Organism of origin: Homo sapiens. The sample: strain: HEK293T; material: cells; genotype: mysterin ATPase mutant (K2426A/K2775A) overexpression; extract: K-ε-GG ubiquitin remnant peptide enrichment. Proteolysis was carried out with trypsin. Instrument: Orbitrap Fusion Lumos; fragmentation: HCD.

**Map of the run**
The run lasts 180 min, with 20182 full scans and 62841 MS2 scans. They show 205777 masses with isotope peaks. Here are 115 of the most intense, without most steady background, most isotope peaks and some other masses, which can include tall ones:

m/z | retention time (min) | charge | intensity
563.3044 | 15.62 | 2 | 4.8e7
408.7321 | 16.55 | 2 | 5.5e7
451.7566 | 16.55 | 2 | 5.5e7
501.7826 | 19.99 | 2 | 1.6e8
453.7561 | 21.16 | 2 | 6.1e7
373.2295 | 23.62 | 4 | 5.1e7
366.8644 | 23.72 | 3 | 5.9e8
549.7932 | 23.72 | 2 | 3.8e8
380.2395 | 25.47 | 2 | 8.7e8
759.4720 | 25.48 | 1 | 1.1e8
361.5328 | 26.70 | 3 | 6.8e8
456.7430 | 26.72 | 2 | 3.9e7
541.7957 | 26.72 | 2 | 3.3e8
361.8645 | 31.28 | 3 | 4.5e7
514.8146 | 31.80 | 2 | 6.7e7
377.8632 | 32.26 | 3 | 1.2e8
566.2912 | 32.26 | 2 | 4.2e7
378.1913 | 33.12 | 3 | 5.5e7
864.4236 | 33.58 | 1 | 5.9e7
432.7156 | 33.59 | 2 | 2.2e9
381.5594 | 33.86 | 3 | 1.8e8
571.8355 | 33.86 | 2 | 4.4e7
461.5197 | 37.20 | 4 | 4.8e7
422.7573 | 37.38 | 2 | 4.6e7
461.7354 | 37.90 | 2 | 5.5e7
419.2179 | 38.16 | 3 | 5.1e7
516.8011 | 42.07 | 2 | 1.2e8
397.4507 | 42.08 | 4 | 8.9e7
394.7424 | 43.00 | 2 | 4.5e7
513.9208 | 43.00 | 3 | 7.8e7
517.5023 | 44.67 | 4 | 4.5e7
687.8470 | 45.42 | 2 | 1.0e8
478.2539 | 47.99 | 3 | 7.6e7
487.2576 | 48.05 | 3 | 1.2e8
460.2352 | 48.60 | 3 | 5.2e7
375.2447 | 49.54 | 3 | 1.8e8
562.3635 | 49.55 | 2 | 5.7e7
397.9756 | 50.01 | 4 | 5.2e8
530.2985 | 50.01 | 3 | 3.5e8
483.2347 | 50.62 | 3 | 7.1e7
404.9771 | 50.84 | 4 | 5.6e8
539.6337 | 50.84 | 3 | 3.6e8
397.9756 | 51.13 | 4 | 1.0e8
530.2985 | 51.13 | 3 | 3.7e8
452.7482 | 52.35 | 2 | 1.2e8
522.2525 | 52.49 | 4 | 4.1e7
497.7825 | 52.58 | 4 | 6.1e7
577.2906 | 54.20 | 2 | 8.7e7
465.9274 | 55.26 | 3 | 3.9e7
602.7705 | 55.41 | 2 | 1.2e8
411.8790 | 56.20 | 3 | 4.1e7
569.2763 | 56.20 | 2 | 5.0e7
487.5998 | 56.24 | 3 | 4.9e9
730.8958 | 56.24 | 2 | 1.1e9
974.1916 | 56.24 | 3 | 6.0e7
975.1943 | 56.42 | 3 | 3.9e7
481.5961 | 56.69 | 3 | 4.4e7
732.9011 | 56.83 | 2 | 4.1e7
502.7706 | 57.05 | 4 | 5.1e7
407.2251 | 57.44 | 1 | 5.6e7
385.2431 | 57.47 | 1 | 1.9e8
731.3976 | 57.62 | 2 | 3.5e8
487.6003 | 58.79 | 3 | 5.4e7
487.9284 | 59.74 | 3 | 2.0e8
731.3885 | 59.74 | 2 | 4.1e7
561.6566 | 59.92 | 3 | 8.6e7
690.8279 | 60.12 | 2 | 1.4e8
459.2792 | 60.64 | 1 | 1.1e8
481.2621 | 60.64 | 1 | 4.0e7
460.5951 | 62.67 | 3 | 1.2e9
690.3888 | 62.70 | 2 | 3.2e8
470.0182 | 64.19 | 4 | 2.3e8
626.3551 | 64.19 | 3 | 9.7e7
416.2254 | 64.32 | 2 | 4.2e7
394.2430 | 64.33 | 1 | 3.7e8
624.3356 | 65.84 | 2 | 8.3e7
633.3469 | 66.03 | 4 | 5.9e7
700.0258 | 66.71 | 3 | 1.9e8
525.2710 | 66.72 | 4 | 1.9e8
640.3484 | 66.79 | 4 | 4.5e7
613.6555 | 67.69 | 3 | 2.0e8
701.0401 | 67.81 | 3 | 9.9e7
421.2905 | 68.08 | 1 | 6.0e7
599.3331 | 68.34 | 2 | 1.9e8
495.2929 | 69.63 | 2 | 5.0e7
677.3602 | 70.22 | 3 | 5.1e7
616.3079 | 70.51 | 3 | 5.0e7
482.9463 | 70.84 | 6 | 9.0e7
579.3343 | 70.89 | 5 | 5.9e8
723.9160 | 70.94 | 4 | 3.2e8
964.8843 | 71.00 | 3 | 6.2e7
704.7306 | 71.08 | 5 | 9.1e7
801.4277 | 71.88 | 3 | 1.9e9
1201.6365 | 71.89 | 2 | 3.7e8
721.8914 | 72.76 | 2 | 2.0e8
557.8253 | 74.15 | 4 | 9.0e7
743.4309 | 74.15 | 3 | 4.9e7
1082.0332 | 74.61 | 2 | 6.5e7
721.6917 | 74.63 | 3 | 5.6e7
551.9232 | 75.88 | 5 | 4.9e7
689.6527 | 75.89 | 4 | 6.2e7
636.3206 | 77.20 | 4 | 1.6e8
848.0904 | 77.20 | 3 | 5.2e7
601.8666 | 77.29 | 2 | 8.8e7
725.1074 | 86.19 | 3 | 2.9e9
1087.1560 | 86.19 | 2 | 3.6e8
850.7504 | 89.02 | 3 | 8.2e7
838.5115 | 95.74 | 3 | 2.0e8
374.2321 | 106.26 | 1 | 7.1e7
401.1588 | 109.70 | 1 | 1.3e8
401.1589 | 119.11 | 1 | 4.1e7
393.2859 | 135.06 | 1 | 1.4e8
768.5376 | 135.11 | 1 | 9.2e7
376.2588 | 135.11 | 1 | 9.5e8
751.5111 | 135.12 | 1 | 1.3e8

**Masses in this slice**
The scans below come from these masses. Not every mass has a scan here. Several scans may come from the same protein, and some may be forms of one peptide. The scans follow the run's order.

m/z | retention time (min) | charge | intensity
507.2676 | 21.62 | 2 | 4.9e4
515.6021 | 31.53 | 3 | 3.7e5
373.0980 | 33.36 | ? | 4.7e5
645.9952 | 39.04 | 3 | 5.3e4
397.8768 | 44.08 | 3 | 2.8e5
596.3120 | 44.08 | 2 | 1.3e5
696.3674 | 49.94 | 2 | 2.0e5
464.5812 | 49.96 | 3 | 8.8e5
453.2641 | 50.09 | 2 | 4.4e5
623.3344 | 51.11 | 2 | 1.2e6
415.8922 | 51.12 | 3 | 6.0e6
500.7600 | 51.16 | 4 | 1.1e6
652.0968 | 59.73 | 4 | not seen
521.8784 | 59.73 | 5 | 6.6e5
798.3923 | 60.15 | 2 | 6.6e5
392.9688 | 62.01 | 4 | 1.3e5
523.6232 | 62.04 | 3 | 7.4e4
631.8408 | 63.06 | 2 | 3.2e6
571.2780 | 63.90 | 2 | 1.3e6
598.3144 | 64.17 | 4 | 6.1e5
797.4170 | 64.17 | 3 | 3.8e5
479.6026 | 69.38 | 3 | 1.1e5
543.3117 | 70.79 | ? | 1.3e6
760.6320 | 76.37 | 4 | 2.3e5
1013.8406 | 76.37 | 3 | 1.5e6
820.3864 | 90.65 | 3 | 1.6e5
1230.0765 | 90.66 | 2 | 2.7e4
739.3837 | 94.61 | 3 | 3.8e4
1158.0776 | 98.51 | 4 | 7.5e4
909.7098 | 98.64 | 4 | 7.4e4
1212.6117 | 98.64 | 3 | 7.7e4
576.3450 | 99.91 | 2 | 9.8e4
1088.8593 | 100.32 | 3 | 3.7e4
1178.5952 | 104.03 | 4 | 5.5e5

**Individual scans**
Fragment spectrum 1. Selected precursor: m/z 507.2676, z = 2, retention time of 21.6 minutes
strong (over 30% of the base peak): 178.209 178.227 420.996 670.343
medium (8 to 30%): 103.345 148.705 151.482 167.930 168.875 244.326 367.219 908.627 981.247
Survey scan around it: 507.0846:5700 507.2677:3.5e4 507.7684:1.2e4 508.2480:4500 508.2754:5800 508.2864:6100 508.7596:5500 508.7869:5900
Candidate peptides:
1) KNTPHFNR, 60%
2) anything else, 40%
Fragment matches: 670.343 -> y5

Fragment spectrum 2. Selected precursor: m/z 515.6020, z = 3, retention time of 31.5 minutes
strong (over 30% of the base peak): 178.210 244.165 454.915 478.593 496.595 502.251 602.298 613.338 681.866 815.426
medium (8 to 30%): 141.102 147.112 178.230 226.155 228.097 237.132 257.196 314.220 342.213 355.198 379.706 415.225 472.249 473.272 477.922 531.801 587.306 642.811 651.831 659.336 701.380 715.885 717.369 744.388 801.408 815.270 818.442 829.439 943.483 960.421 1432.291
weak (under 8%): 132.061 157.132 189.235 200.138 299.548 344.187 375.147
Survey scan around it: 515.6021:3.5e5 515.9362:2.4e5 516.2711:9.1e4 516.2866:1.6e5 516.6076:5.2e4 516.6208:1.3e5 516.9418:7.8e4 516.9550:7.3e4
Candidate peptides:
1) KVSSAEGAAK(gg)EEPK, 90%
2) K(gg)VSSAEGAAKEEPK, 10%
Localization is not certain.
Fragment matches (best match): 147.112 -> y1; 226.155 -> y2-H2O; 244.165 -> y2; 355.198 -> y3-H2O; 472.249 -> y8²⁺; 473.272 -> b5; 502.251 -> y4; 642.811 -> b12-NH3²⁺; 659.336 -> b7; 744.388 -> y5; 801.408 -> b9; 815.426 -> y6; 943.483 -> y8

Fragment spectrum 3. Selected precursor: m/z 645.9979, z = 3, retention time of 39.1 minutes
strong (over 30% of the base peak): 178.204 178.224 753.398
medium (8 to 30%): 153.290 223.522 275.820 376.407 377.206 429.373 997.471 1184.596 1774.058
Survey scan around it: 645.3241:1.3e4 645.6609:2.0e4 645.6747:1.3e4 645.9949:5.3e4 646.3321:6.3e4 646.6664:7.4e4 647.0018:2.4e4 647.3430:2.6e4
Candidate peptides:
1) FEPGKPPGDTHGQVGTRR, 60%
2) anything else, 40%
Fragment matches: 377.206 -> b7²⁺; 753.398 -> b7

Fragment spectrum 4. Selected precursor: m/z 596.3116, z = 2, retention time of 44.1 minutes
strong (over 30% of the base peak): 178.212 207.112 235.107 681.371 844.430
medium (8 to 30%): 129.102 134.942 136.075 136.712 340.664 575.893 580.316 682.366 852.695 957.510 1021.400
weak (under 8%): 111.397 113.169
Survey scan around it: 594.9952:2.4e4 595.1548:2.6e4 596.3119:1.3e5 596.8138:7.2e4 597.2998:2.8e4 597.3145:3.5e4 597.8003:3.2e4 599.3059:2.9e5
Candidate peptides:
1) AYIYTYK(gg)R, 99%
Fragment matches: 136.075 -> immonium Y; 207.112 -> a2; 235.107 -> b2; 580.316 -> y3; 681.371 -> y4; 844.430 -> y5; 957.510 -> y6

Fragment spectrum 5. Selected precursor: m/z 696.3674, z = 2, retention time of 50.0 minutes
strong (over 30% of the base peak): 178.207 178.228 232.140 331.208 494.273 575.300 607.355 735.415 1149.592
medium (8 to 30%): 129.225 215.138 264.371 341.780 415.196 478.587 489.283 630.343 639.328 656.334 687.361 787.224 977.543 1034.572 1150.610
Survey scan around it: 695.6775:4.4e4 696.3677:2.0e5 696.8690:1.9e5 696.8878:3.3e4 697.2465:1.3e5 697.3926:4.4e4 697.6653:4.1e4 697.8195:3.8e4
Candidate peptides:
1) IGDK(gg)EGALTAFR, 90%
Fragment matches: 415.196 -> int. GDK(gg); 494.273 -> y4; 607.355 -> y5; 687.361 -> precursor-H2O²⁺; 735.415 -> y7

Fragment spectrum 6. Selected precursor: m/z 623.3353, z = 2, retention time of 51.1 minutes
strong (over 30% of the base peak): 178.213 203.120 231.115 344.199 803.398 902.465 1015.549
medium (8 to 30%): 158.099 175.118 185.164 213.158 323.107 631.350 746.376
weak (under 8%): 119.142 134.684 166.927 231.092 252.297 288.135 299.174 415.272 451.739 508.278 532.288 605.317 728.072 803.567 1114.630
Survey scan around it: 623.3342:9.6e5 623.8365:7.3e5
Candidate peptides:
1) MVLVGDVK(gg)DR, 99%
Fragment matches: 175.118 -> y1; 185.164 -> int. VL-CO; 203.120 -> a2; 213.158 -> int. VL; 231.115 -> b2; 344.199 -> b3; 451.739 -> y7²⁺; 508.278 -> y8²⁺; 631.350 -> y4; 746.376 -> y5; 803.398 -> y6; 902.465 -> y7; 1015.549 -> y8

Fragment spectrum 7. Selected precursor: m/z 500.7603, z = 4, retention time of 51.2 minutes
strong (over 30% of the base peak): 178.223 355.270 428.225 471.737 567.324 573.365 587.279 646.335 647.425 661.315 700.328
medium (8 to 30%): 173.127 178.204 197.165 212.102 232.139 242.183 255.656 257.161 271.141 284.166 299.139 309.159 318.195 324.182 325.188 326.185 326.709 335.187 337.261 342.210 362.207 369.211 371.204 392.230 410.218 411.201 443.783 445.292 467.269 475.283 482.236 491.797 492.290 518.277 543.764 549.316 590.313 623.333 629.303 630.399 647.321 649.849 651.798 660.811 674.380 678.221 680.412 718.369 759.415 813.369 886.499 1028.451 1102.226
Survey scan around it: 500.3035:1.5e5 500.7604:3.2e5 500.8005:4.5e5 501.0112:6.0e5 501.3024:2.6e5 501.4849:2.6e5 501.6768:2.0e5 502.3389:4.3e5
Candidate peptides:
1) PNIK(gg)IFSGSSHQDLSQK, 99%
Fragment matches: 212.102 -> b2; 257.161 -> y2-H2O; 284.166 -> b4²⁺; 325.188 -> b3; 362.207 -> y3; 428.225 -> y7²⁺; 471.737 -> y8²⁺; 475.283 -> y4; 543.764 -> y10²⁺; 549.316 -> b4-H2O; 567.324 -> b4; 587.279 -> y11²⁺; 590.313 -> y5; 651.798 -> y12-H2O²⁺; 660.811 -> y12²⁺; 661.315 -> y12²⁺ M+1; 680.412 -> b5; 718.369 -> y6

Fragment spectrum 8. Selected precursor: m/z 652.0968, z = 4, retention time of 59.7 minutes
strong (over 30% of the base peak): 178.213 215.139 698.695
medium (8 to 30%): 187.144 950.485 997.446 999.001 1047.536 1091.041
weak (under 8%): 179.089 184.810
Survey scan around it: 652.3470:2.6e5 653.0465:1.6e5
Candidate peptides:
1) TLIPSPPPRPK(gg)NPVFDDEEKSK, 85%
2) anything else, 15%
Fragment matches: 187.144 -> a2; 215.139 -> b2; 698.695 -> y17³⁺; 950.485 -> y15²⁺; 997.446 -> y8; 999.001 -> y16²⁺; 1047.536 -> y17²⁺; 1091.041 -> y18²⁺

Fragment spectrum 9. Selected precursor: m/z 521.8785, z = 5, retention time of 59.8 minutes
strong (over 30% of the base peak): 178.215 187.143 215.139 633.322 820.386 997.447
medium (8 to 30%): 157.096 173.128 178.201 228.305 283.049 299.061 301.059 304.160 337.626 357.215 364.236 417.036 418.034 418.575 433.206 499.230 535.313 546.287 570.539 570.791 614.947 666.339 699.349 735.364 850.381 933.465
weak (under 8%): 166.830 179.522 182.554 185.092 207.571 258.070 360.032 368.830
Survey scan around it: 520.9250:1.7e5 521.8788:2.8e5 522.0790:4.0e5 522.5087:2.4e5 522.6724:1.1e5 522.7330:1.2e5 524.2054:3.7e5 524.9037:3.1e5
Candidate peptides:
1) TLIPSPPPRPK(gg)NPVFDDEEKSK, 60%
2) anything else, 40%
Fragment matches: 187.143 -> a2; 215.139 -> b2; 499.230 -> y8²⁺; 666.339 -> y16³⁺; 735.364 -> y6; 850.381 -> y7; 997.447 -> y8

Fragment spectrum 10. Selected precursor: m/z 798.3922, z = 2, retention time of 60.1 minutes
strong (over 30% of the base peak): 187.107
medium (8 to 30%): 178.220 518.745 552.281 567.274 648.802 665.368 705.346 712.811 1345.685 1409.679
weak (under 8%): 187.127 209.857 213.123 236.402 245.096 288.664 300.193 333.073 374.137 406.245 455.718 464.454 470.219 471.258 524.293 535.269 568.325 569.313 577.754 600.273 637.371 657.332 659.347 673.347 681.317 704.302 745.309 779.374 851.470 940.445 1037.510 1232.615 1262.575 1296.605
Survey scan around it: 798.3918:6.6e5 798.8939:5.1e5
Candidate peptides:
1) M(ox)PEK(gg)EPPPPYLPA, 99%
Fragment matches: 187.107 -> y2; 245.096 -> b2; 300.193 -> y3; 374.137 -> b3; 470.219 -> b7²⁺; 471.258 -> int. PPYL; 518.745 -> b8²⁺; 552.281 -> b4-CH4SO; 567.274 -> b9²⁺; 648.802 -> b10²⁺; 665.368 -> int. PPPPYL; 705.346 -> b11²⁺; 745.309 -> b5; 851.470 -> y8; 1296.605 -> b10; 1345.685 -> b11-CH4SO; 1409.679 -> b11

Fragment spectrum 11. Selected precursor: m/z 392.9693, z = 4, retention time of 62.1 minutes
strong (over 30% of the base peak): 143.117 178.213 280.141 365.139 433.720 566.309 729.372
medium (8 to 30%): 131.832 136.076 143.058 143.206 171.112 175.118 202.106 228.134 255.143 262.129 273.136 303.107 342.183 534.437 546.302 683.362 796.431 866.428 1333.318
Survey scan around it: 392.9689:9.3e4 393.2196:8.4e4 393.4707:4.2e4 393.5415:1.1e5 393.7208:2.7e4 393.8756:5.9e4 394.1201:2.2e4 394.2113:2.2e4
Candidate peptides:
1) LNVDFALIHK(gg)ER, 90%
Fragment matches: 175.118 -> y1; 228.134 -> b2; 342.183 -> y4²⁺; 546.302 -> y3; 683.362 -> y4; 796.431 -> y5

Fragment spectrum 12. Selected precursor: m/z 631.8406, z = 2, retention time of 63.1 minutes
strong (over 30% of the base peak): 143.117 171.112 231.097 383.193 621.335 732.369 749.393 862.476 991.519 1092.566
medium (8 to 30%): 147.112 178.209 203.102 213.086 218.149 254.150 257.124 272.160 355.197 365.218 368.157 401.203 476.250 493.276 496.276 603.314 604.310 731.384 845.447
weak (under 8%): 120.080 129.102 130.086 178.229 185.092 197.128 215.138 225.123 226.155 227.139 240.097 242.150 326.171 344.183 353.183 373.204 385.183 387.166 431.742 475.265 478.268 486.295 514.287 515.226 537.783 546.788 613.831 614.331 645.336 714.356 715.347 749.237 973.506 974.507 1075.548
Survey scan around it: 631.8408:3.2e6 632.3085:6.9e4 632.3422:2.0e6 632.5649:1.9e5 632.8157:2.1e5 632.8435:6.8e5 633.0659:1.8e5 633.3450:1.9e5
Candidate peptides:
1) GLTELQQQFAK, 99%
Fragment matches: 120.080 -> immonium F; 129.102 -> y1-H2O; 130.086 -> y1-NH3; 143.117 -> a2; 147.112 -> y1; 171.112 -> b2; 197.128 -> int. LT-H2O; 203.102 -> int. TE-CO; 213.086 -> int. TE-H2O; 215.138 -> int. LT; 218.149 -> y2; 231.097 -> int. TE; 242.150 -> int. LQ; 254.150 -> b3-H2O; 257.124 -> int. QQ; 272.160 -> b3; 326.171 -> int. LTE-H2O; 344.183 -> int. LTE; 365.218 -> y3; 383.193 -> b4-H2O; 385.183 -> int. QQQ; 401.203 -> b4; 431.742 -> y7²⁺; 475.265 -> y4-H2O; 476.250 -> y4-NH3; 486.295 -> a5; 493.276 -> y4; 496.276 -> b5-H2O; 514.287 -> b5; 537.783 -> y9-H2O²⁺; 546.788 -> y9²⁺; 604.310 -> y5-NH3; 621.335 -> y5; 732.369 -> y6-NH3; 749.393 -> y6; 845.447 -> y7-NH3; 862.476 -> y7; 973.506 -> y8-H2O; 974.507 -> y8-H2O M+1; 991.519 -> y8; 1075.548 -> y9-NH3; 1092.566 -> y9

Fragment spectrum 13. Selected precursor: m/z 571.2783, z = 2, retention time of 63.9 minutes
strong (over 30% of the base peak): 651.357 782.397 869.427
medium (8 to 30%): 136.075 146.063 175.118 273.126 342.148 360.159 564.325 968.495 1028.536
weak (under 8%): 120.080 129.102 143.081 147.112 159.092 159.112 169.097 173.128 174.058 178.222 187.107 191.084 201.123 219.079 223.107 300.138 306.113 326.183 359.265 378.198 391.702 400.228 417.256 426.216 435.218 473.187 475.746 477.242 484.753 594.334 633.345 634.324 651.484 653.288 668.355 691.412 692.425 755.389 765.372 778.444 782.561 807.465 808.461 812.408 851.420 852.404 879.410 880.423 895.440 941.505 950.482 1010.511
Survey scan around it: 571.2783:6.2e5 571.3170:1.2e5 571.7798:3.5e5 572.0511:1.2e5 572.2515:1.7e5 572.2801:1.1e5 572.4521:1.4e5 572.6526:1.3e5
Candidate peptides:
1) (ac)-MVSMSFK(gg)R, 99%
Fragment matches: 120.080 -> immonium F; 146.063 -> a1; 159.112 -> int. VS-CO; 169.097 -> int. VS-H2O; 174.058 -> b1; 175.118 -> y1; 187.107 -> int. VS; 191.084 -> int. SM-CO; 219.079 -> int. SM; 273.126 -> b2; 306.113 -> int. SMS; 326.183 -> y4²⁺; 342.148 -> b3-H2O; 360.159 -> b3; 391.702 -> y5²⁺; 400.228 -> y2-NH3; 417.256 -> y2; 426.216 -> y6-H2O²⁺; 435.218 -> y6²⁺; 473.187 -> b4-H2O; 475.746 -> y7-H2O²⁺; 477.242 -> int. SFK(gg); 484.753 -> y7²⁺; 564.325 -> y3; 633.345 -> y4-H2O; 634.324 -> y4-NH3; 651.357 -> y4; 765.372 -> y5-NH3; 782.397 -> y5; 851.420 -> y6-H2O; 852.404 -> y6-NH3; 869.427 -> y6; 950.482 -> y7-H2O; 968.495 -> y7

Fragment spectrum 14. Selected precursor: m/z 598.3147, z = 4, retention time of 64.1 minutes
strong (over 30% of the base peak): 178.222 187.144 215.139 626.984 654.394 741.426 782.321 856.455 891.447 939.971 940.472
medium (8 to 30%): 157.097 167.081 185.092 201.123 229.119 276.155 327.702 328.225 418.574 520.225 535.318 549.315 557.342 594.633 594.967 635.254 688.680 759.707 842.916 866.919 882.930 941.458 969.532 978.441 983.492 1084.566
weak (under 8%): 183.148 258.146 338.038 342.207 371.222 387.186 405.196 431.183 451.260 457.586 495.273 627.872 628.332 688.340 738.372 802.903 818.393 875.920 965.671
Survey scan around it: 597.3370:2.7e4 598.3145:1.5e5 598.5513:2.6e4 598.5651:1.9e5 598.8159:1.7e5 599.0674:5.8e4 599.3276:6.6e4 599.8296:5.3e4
Compared with scan 8, this peptide measures about 215.13 Da lighter. Recurring here: that scan's b2. Shifted by that mass, divided by the ion's charge: that scan's y8 to 782.321 (y6 here), y15²⁺ to 842.916 (y13²⁺ here), y16²⁺ to 891.447 (y14²⁺ here), y17²⁺ to 939.971 (y15²⁺ here), y17³⁺ to 626.984 (y15³⁺ here).
Candidate peptides:
1) TLIPSPPPRPK(gg)NPVFDDEEK, 99%
Fragment matches: 157.097 -> int. PS-CO; 167.081 -> int. PS-H2O; 185.092 -> int. PS; 187.144 -> a2; 215.139 -> b2; 258.146 -> y2-H2O; 276.155 -> y2; 328.225 -> b3; 387.186 -> y3-H2O; 405.196 -> y3; 520.225 -> y4; 594.633 -> y14³⁺; 594.967 -> y14³⁺ M+1; 626.984 -> y15³⁺; 635.254 -> y5; 688.340 -> y17³⁺; 688.680 -> y17³⁺ M+1; 782.321 -> y6; 842.916 -> y13²⁺; 882.930 -> y14-NH3²⁺; 891.447 -> y14²⁺; 939.971 -> y15²⁺; 940.472 -> y15²⁺ M+1; 978.441 -> y8; 983.492 -> y16²⁺

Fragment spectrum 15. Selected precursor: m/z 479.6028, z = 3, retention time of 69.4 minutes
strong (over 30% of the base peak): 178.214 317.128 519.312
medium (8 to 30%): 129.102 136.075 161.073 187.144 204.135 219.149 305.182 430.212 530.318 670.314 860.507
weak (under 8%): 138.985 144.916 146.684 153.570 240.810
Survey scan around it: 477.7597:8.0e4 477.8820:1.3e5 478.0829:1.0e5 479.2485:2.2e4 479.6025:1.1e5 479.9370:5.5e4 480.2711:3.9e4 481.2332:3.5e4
Candidate peptides:
1) GMQIFVK(gg)TLTGK, 99%
Fragment matches: 129.102 -> y1-H2O; 161.073 -> a2; 204.135 -> y2; 305.182 -> y3; 317.128 -> b3; 430.212 -> b4; 519.312 -> y5; 860.507 -> y7

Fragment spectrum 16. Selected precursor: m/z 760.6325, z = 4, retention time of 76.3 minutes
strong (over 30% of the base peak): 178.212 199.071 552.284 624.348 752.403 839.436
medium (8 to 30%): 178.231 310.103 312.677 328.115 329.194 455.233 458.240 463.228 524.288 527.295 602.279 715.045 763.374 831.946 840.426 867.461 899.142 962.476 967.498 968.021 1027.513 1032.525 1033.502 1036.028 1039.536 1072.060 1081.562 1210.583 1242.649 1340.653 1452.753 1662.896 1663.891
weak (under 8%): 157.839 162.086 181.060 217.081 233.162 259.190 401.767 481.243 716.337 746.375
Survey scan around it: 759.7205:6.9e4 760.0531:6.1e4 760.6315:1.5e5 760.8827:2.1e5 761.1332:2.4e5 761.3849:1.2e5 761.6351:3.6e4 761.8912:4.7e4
Candidate peptides:
1) (ac)-SSEPPPPYPGGPTAPLLEEK(gg)SGAPPTPGR, 90%
Fragment matches: 199.071 -> b2-H2O; 217.081 -> b2; 312.677 -> y6²⁺; 328.115 -> b3-H2O; 329.194 -> y3; 455.233 -> int. PPPY; 458.240 -> int. K(gg)SGA; 481.243 -> int. PGGPTA; 527.295 -> y5; 552.284 -> int. PPPPY; 624.348 -> y6; 715.045 -> y21³⁺; 716.337 -> b7-H2O; 752.403 -> y8; 831.946 -> y15²⁺; 839.436 -> y9; 867.461 -> y16²⁺; 1072.060 -> y21²⁺; 1081.562 -> y10; 1452.753 -> y13; 1662.896 -> y15; 1663.891 -> y15 M+1

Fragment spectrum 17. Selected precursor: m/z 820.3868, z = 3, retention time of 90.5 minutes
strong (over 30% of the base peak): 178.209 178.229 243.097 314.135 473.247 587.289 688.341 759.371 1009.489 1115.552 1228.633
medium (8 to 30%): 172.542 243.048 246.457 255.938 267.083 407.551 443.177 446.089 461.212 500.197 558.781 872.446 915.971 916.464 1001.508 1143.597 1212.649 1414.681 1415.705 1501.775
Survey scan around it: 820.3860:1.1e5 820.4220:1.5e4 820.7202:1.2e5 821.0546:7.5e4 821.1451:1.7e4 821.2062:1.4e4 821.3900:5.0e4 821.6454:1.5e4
Candidate peptides:
1) (ac)-AEAEGESLESWLNK(gg)ATNPSNR, 99%
Fragment matches: 243.097 -> b2; 314.135 -> b3; 443.177 -> b4; 473.247 -> y4; 500.197 -> b5; 587.289 -> y5; 688.341 -> y6; 759.371 -> y7; 872.446 -> y14²⁺; 915.971 -> y15²⁺; 916.464 -> y15²⁺ M+1; 1001.508 -> y8; 1115.552 -> y9; 1228.633 -> y10; 1501.775 -> y12

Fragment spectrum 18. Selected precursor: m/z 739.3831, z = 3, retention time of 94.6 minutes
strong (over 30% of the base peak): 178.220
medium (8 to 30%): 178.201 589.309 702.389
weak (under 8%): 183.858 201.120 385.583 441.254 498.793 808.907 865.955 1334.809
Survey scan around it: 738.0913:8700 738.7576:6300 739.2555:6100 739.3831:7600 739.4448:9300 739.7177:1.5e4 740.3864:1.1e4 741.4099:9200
Candidate peptides:
1) EPFLLSGGDDGALK(gg)IWDLR, 60%
2) anything else, 40%
Fragment matches: 589.309 -> y4; 702.389 -> y5; 808.907 -> y14²⁺

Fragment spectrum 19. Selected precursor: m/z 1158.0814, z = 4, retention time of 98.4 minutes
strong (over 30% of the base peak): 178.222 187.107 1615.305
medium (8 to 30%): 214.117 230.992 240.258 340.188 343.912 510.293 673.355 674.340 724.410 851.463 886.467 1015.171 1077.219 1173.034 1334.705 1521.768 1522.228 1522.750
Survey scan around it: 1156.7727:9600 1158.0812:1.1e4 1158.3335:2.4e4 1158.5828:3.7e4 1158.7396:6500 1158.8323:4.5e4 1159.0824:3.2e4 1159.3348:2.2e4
Candidate peptides:
1) NVPEIAVYPAFEAPPQYVLPTYEM(ox)AVK(gg)M(ox)PEKEPPPPYLPA, 50%
2) NVPEIAVYPAFEAPPQYVLPTYEM(ox)AVKM(ox)PEK(gg)EPPPPYLPA, 10%
3) anything else, 40%
Localization is not certain.
Fragment matches (best match): 187.107 -> y2; 214.117 -> b2; 340.188 -> int. PEI; 510.293 -> int. PEIAV; 673.355 -> int. PEIAVY; 851.463 -> y8; 886.467 -> b8; 1334.705 -> y12

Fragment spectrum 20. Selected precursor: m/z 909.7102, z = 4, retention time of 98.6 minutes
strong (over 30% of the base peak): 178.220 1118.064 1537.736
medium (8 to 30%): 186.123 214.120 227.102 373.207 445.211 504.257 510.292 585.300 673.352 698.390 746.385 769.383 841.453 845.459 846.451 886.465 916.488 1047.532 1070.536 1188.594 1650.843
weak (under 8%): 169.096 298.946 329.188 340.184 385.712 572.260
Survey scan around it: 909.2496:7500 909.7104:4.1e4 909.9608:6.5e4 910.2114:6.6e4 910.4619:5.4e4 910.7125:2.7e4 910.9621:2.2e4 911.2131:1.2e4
Candidate peptides:
1) NVPEIAVYPAFEAPPQYVLPTYEMAVK(gg)MPEK, 90%
Fragment matches: 169.096 -> int. PA; 186.123 -> a2; 214.120 -> b2; 227.102 -> int. PE; 340.184 -> int. PEI; 373.207 -> y3; 445.211 -> int. PAFE; 504.257 -> y4; 510.292 -> int. PEIAV; 585.300 -> int. PPQYV; 673.352 -> int. PEIAVY; 698.390 -> int. PPQYVL; 746.385 -> y5; 769.383 -> y12²⁺; 845.459 -> y6; 886.465 -> b8; 916.488 -> y7; 1047.532 -> y8; 1118.064 -> y18²⁺; 1537.736 -> y12; 1650.843 -> y13

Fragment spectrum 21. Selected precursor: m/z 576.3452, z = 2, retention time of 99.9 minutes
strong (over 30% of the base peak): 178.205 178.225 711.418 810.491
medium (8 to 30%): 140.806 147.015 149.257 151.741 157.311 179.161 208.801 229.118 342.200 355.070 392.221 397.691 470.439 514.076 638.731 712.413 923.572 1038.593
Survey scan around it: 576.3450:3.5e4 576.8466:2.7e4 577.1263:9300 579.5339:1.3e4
Candidate peptides:
1) LDIVFYLLR, 99%
Fragment matches: 229.118 -> b2; 342.200 -> b3; 711.418 -> y5; 810.491 -> y6; 923.572 -> y7; 1038.593 -> y8

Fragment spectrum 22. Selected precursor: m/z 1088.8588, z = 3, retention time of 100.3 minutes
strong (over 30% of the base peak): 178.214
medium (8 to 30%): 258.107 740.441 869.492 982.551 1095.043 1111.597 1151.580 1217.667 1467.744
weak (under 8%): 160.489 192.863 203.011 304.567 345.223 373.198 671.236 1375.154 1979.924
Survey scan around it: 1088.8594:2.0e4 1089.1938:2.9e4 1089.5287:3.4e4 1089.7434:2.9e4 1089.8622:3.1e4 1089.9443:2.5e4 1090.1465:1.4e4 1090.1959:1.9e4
Candidate peptides:
1) QEDWEYIIGFC(cam)DQINK(gg)ELEGPQIAVR, 60%
2) anything else, 40%
Fragment matches: 258.107 -> b2; 345.223 -> y3; 671.236 -> b5-NH3; 740.441 -> y7; 869.492 -> y8; 982.551 -> y9; 1111.597 -> y10

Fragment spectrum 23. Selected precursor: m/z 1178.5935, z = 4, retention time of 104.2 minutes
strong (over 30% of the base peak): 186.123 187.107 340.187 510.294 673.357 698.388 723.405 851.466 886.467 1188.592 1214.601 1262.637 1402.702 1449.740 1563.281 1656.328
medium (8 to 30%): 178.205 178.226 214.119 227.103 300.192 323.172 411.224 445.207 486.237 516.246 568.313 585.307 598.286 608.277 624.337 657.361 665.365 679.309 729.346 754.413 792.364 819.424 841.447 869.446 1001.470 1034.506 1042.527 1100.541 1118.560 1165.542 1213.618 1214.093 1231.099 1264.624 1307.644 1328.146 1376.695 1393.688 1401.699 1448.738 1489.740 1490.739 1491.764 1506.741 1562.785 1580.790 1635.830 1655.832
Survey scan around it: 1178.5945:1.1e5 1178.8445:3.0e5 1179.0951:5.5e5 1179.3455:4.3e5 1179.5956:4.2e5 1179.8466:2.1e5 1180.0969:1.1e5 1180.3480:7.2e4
Candidate peptides:
1) NVPEIAVYPAFEAPPQYVLPTYEMAVK(gg)MPEK(gg)EPPPPYLPA, 30%
2) anything else, 70%
Fragment matches: 186.123 -> a2; 187.107 -> y2; 214.119 -> b2; 300.192 -> y3; 323.172 -> int. PPQ; 340.187 -> int. PEI; 411.224 -> int. PEIA; 445.207 -> int. PAFE; 486.237 -> int. PPQY; 510.294 -> int. PEIAV; 516.246 -> int. PAFEA; 568.313 -> int. PPPYL; 585.307 -> int. PPQYV; 598.286 -> int. PEK(gg)E; 624.337 -> b6; 657.361 -> y6; 665.365 -> int. PPPPYL; 673.357 -> int. PEIAVY; 698.388 -> int. PPQYVL; 723.405 -> b7; 754.413 -> y7; 851.466 -> y8; 869.446 -> b8-NH3; 886.467 -> b8; 1401.699 -> b13; 1402.702 -> b13 M+1; 1448.738 -> y12; 1449.740 -> y12 M+1; 1655.832 -> y27²⁺; 1656.328 -> y27²⁺ M+1

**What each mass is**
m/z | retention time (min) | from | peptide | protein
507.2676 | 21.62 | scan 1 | KNTPHFNR (uncertain) | RRP1B, if the peptide is right
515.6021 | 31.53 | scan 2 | KVSSAEGAAK(gg)EEPK (site uncertain) | HMGN1
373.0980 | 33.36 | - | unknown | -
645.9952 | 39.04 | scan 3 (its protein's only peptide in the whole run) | FEPGKPPGDTHGQVGTRR (uncertain) | ACVR2B, if the peptide is right (rests on one peptide)
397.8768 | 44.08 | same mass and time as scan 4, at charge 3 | AYIYTYK(gg)R | CDIP1
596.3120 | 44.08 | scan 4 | AYIYTYK(gg)R | CDIP1
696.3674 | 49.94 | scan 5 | IGDK(gg)EGALTAFR | PSMD6
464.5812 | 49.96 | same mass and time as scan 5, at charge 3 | IGDK(gg)EGALTAFR | PSMD6
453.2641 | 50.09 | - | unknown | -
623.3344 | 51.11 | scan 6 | MVLVGDVK(gg)DR | PRPS1 (or a close relative)
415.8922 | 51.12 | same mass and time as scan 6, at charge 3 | MVLVGDVK(gg)DR | PRPS1 (or a close relative)
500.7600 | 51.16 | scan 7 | PNIK(gg)IFSGSSHQDLSQK | PRPS1 (or a close relative)
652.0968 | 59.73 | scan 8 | TLIPSPPPRPK(gg)NPVFDDEEKSK | GGA3
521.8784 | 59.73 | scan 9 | TLIPSPPPRPK(gg)NPVFDDEEKSK (uncertain) | GGA3, if the peptide is right
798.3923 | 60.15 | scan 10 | M(ox)PEK(gg)EPPPPYLPA | LAPTM4A
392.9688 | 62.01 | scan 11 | LNVDFALIHK(gg)ER | PRPS1 (or a close relative)
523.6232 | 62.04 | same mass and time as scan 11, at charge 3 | LNVDFALIHK(gg)ER | PRPS1 (or a close relative)
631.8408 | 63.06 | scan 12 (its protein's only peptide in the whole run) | GLTELQQQFAK | MTCL2 (rests on one peptide)
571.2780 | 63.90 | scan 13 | (ac)-MVSMSFK(gg)R | LAPTM4A
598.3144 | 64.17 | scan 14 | TLIPSPPPRPK(gg)NPVFDDEEK | GGA3
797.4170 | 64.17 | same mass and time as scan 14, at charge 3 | TLIPSPPPRPK(gg)NPVFDDEEK | GGA3
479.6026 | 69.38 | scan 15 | GMQIFVK(gg)TLTGK | UBC (or a close relative)
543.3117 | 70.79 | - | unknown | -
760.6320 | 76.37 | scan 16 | (ac)-SSEPPPPYPGGPTAPLLEEK(gg)SGAPPTPGR | CDIP1
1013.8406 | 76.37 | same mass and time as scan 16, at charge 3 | (ac)-SSEPPPPYPGGPTAPLLEEK(gg)SGAPPTPGR | CDIP1
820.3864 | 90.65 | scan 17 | (ac)-AEAEGESLESWLNK(gg)ATNPSNR | GGA3
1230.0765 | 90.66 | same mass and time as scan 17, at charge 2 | (ac)-AEAEGESLESWLNK(gg)ATNPSNR | GGA3
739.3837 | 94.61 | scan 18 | EPFLLSGGDDGALK(gg)IWDLR (uncertain) | GRWD1, if the peptide is right
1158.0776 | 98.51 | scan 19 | NVPEIAVYPAFEAPPQYVLPTYEM(ox)AVK(gg)M(ox)PEKEPPPPYLPA (uncertain) | LAPTM4A, if the peptide is right
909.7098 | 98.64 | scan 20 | NVPEIAVYPAFEAPPQYVLPTYEMAVK(gg)MPEK | LAPTM4A
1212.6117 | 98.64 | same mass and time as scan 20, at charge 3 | NVPEIAVYPAFEAPPQYVLPTYEMAVK(gg)MPEK | LAPTM4A
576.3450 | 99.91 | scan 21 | LDIVFYLLR | PSMD6
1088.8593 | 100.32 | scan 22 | QEDWEYIIGFC(cam)DQINK(gg)ELEGPQIAVR (uncertain) | GGA3, if the peptide is right
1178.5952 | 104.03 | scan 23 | NVPEIAVYPAFEAPPQYVLPTYEMAVK(gg)MPEK(gg)EPPPPYLPA (only a guess) | LAPTM4A, if the peptide is right

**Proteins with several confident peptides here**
- Scans 4 and 16: 2 peptides of Cell death-inducing p53-target protein 1 (CDIP1, Q9H305). These scans cover residues 2-30 and 199-206 of its 208 residues.
- Scans 5 and 21: 2 peptides of 26S proteasome non-ATPase regulatory subunit 6 (PSMD6, Q15008). These scans cover residues 114-125 and 138-146 of its 389 residues.
- Scans 6, 7 and 11: 3 peptides of Ribose-phosphate pyrophosphokinase 1 (PRPS1, P60891). These scans cover residues 2-18, 185-196 and 205-214 of its 318 residues. Each could also come from a close relative.
- Scans 8, 14 and 17: 3 peptides of ADP-ribosylation factor-binding protein GGA3 (GGA3, Q9NZ52). These scans cover residues 2-22 and 155-176 of its 723 residues. Scans 9 and 22 may belong here too.
- Scans 10, 13 and 20: 3 peptides of Lysosomal-associated transmembrane protein 4A (LAPTM4A, Q15012). These scans cover residues 1-8 and 194-233 of its 233 residues. Scans 19 and 23 may belong here too.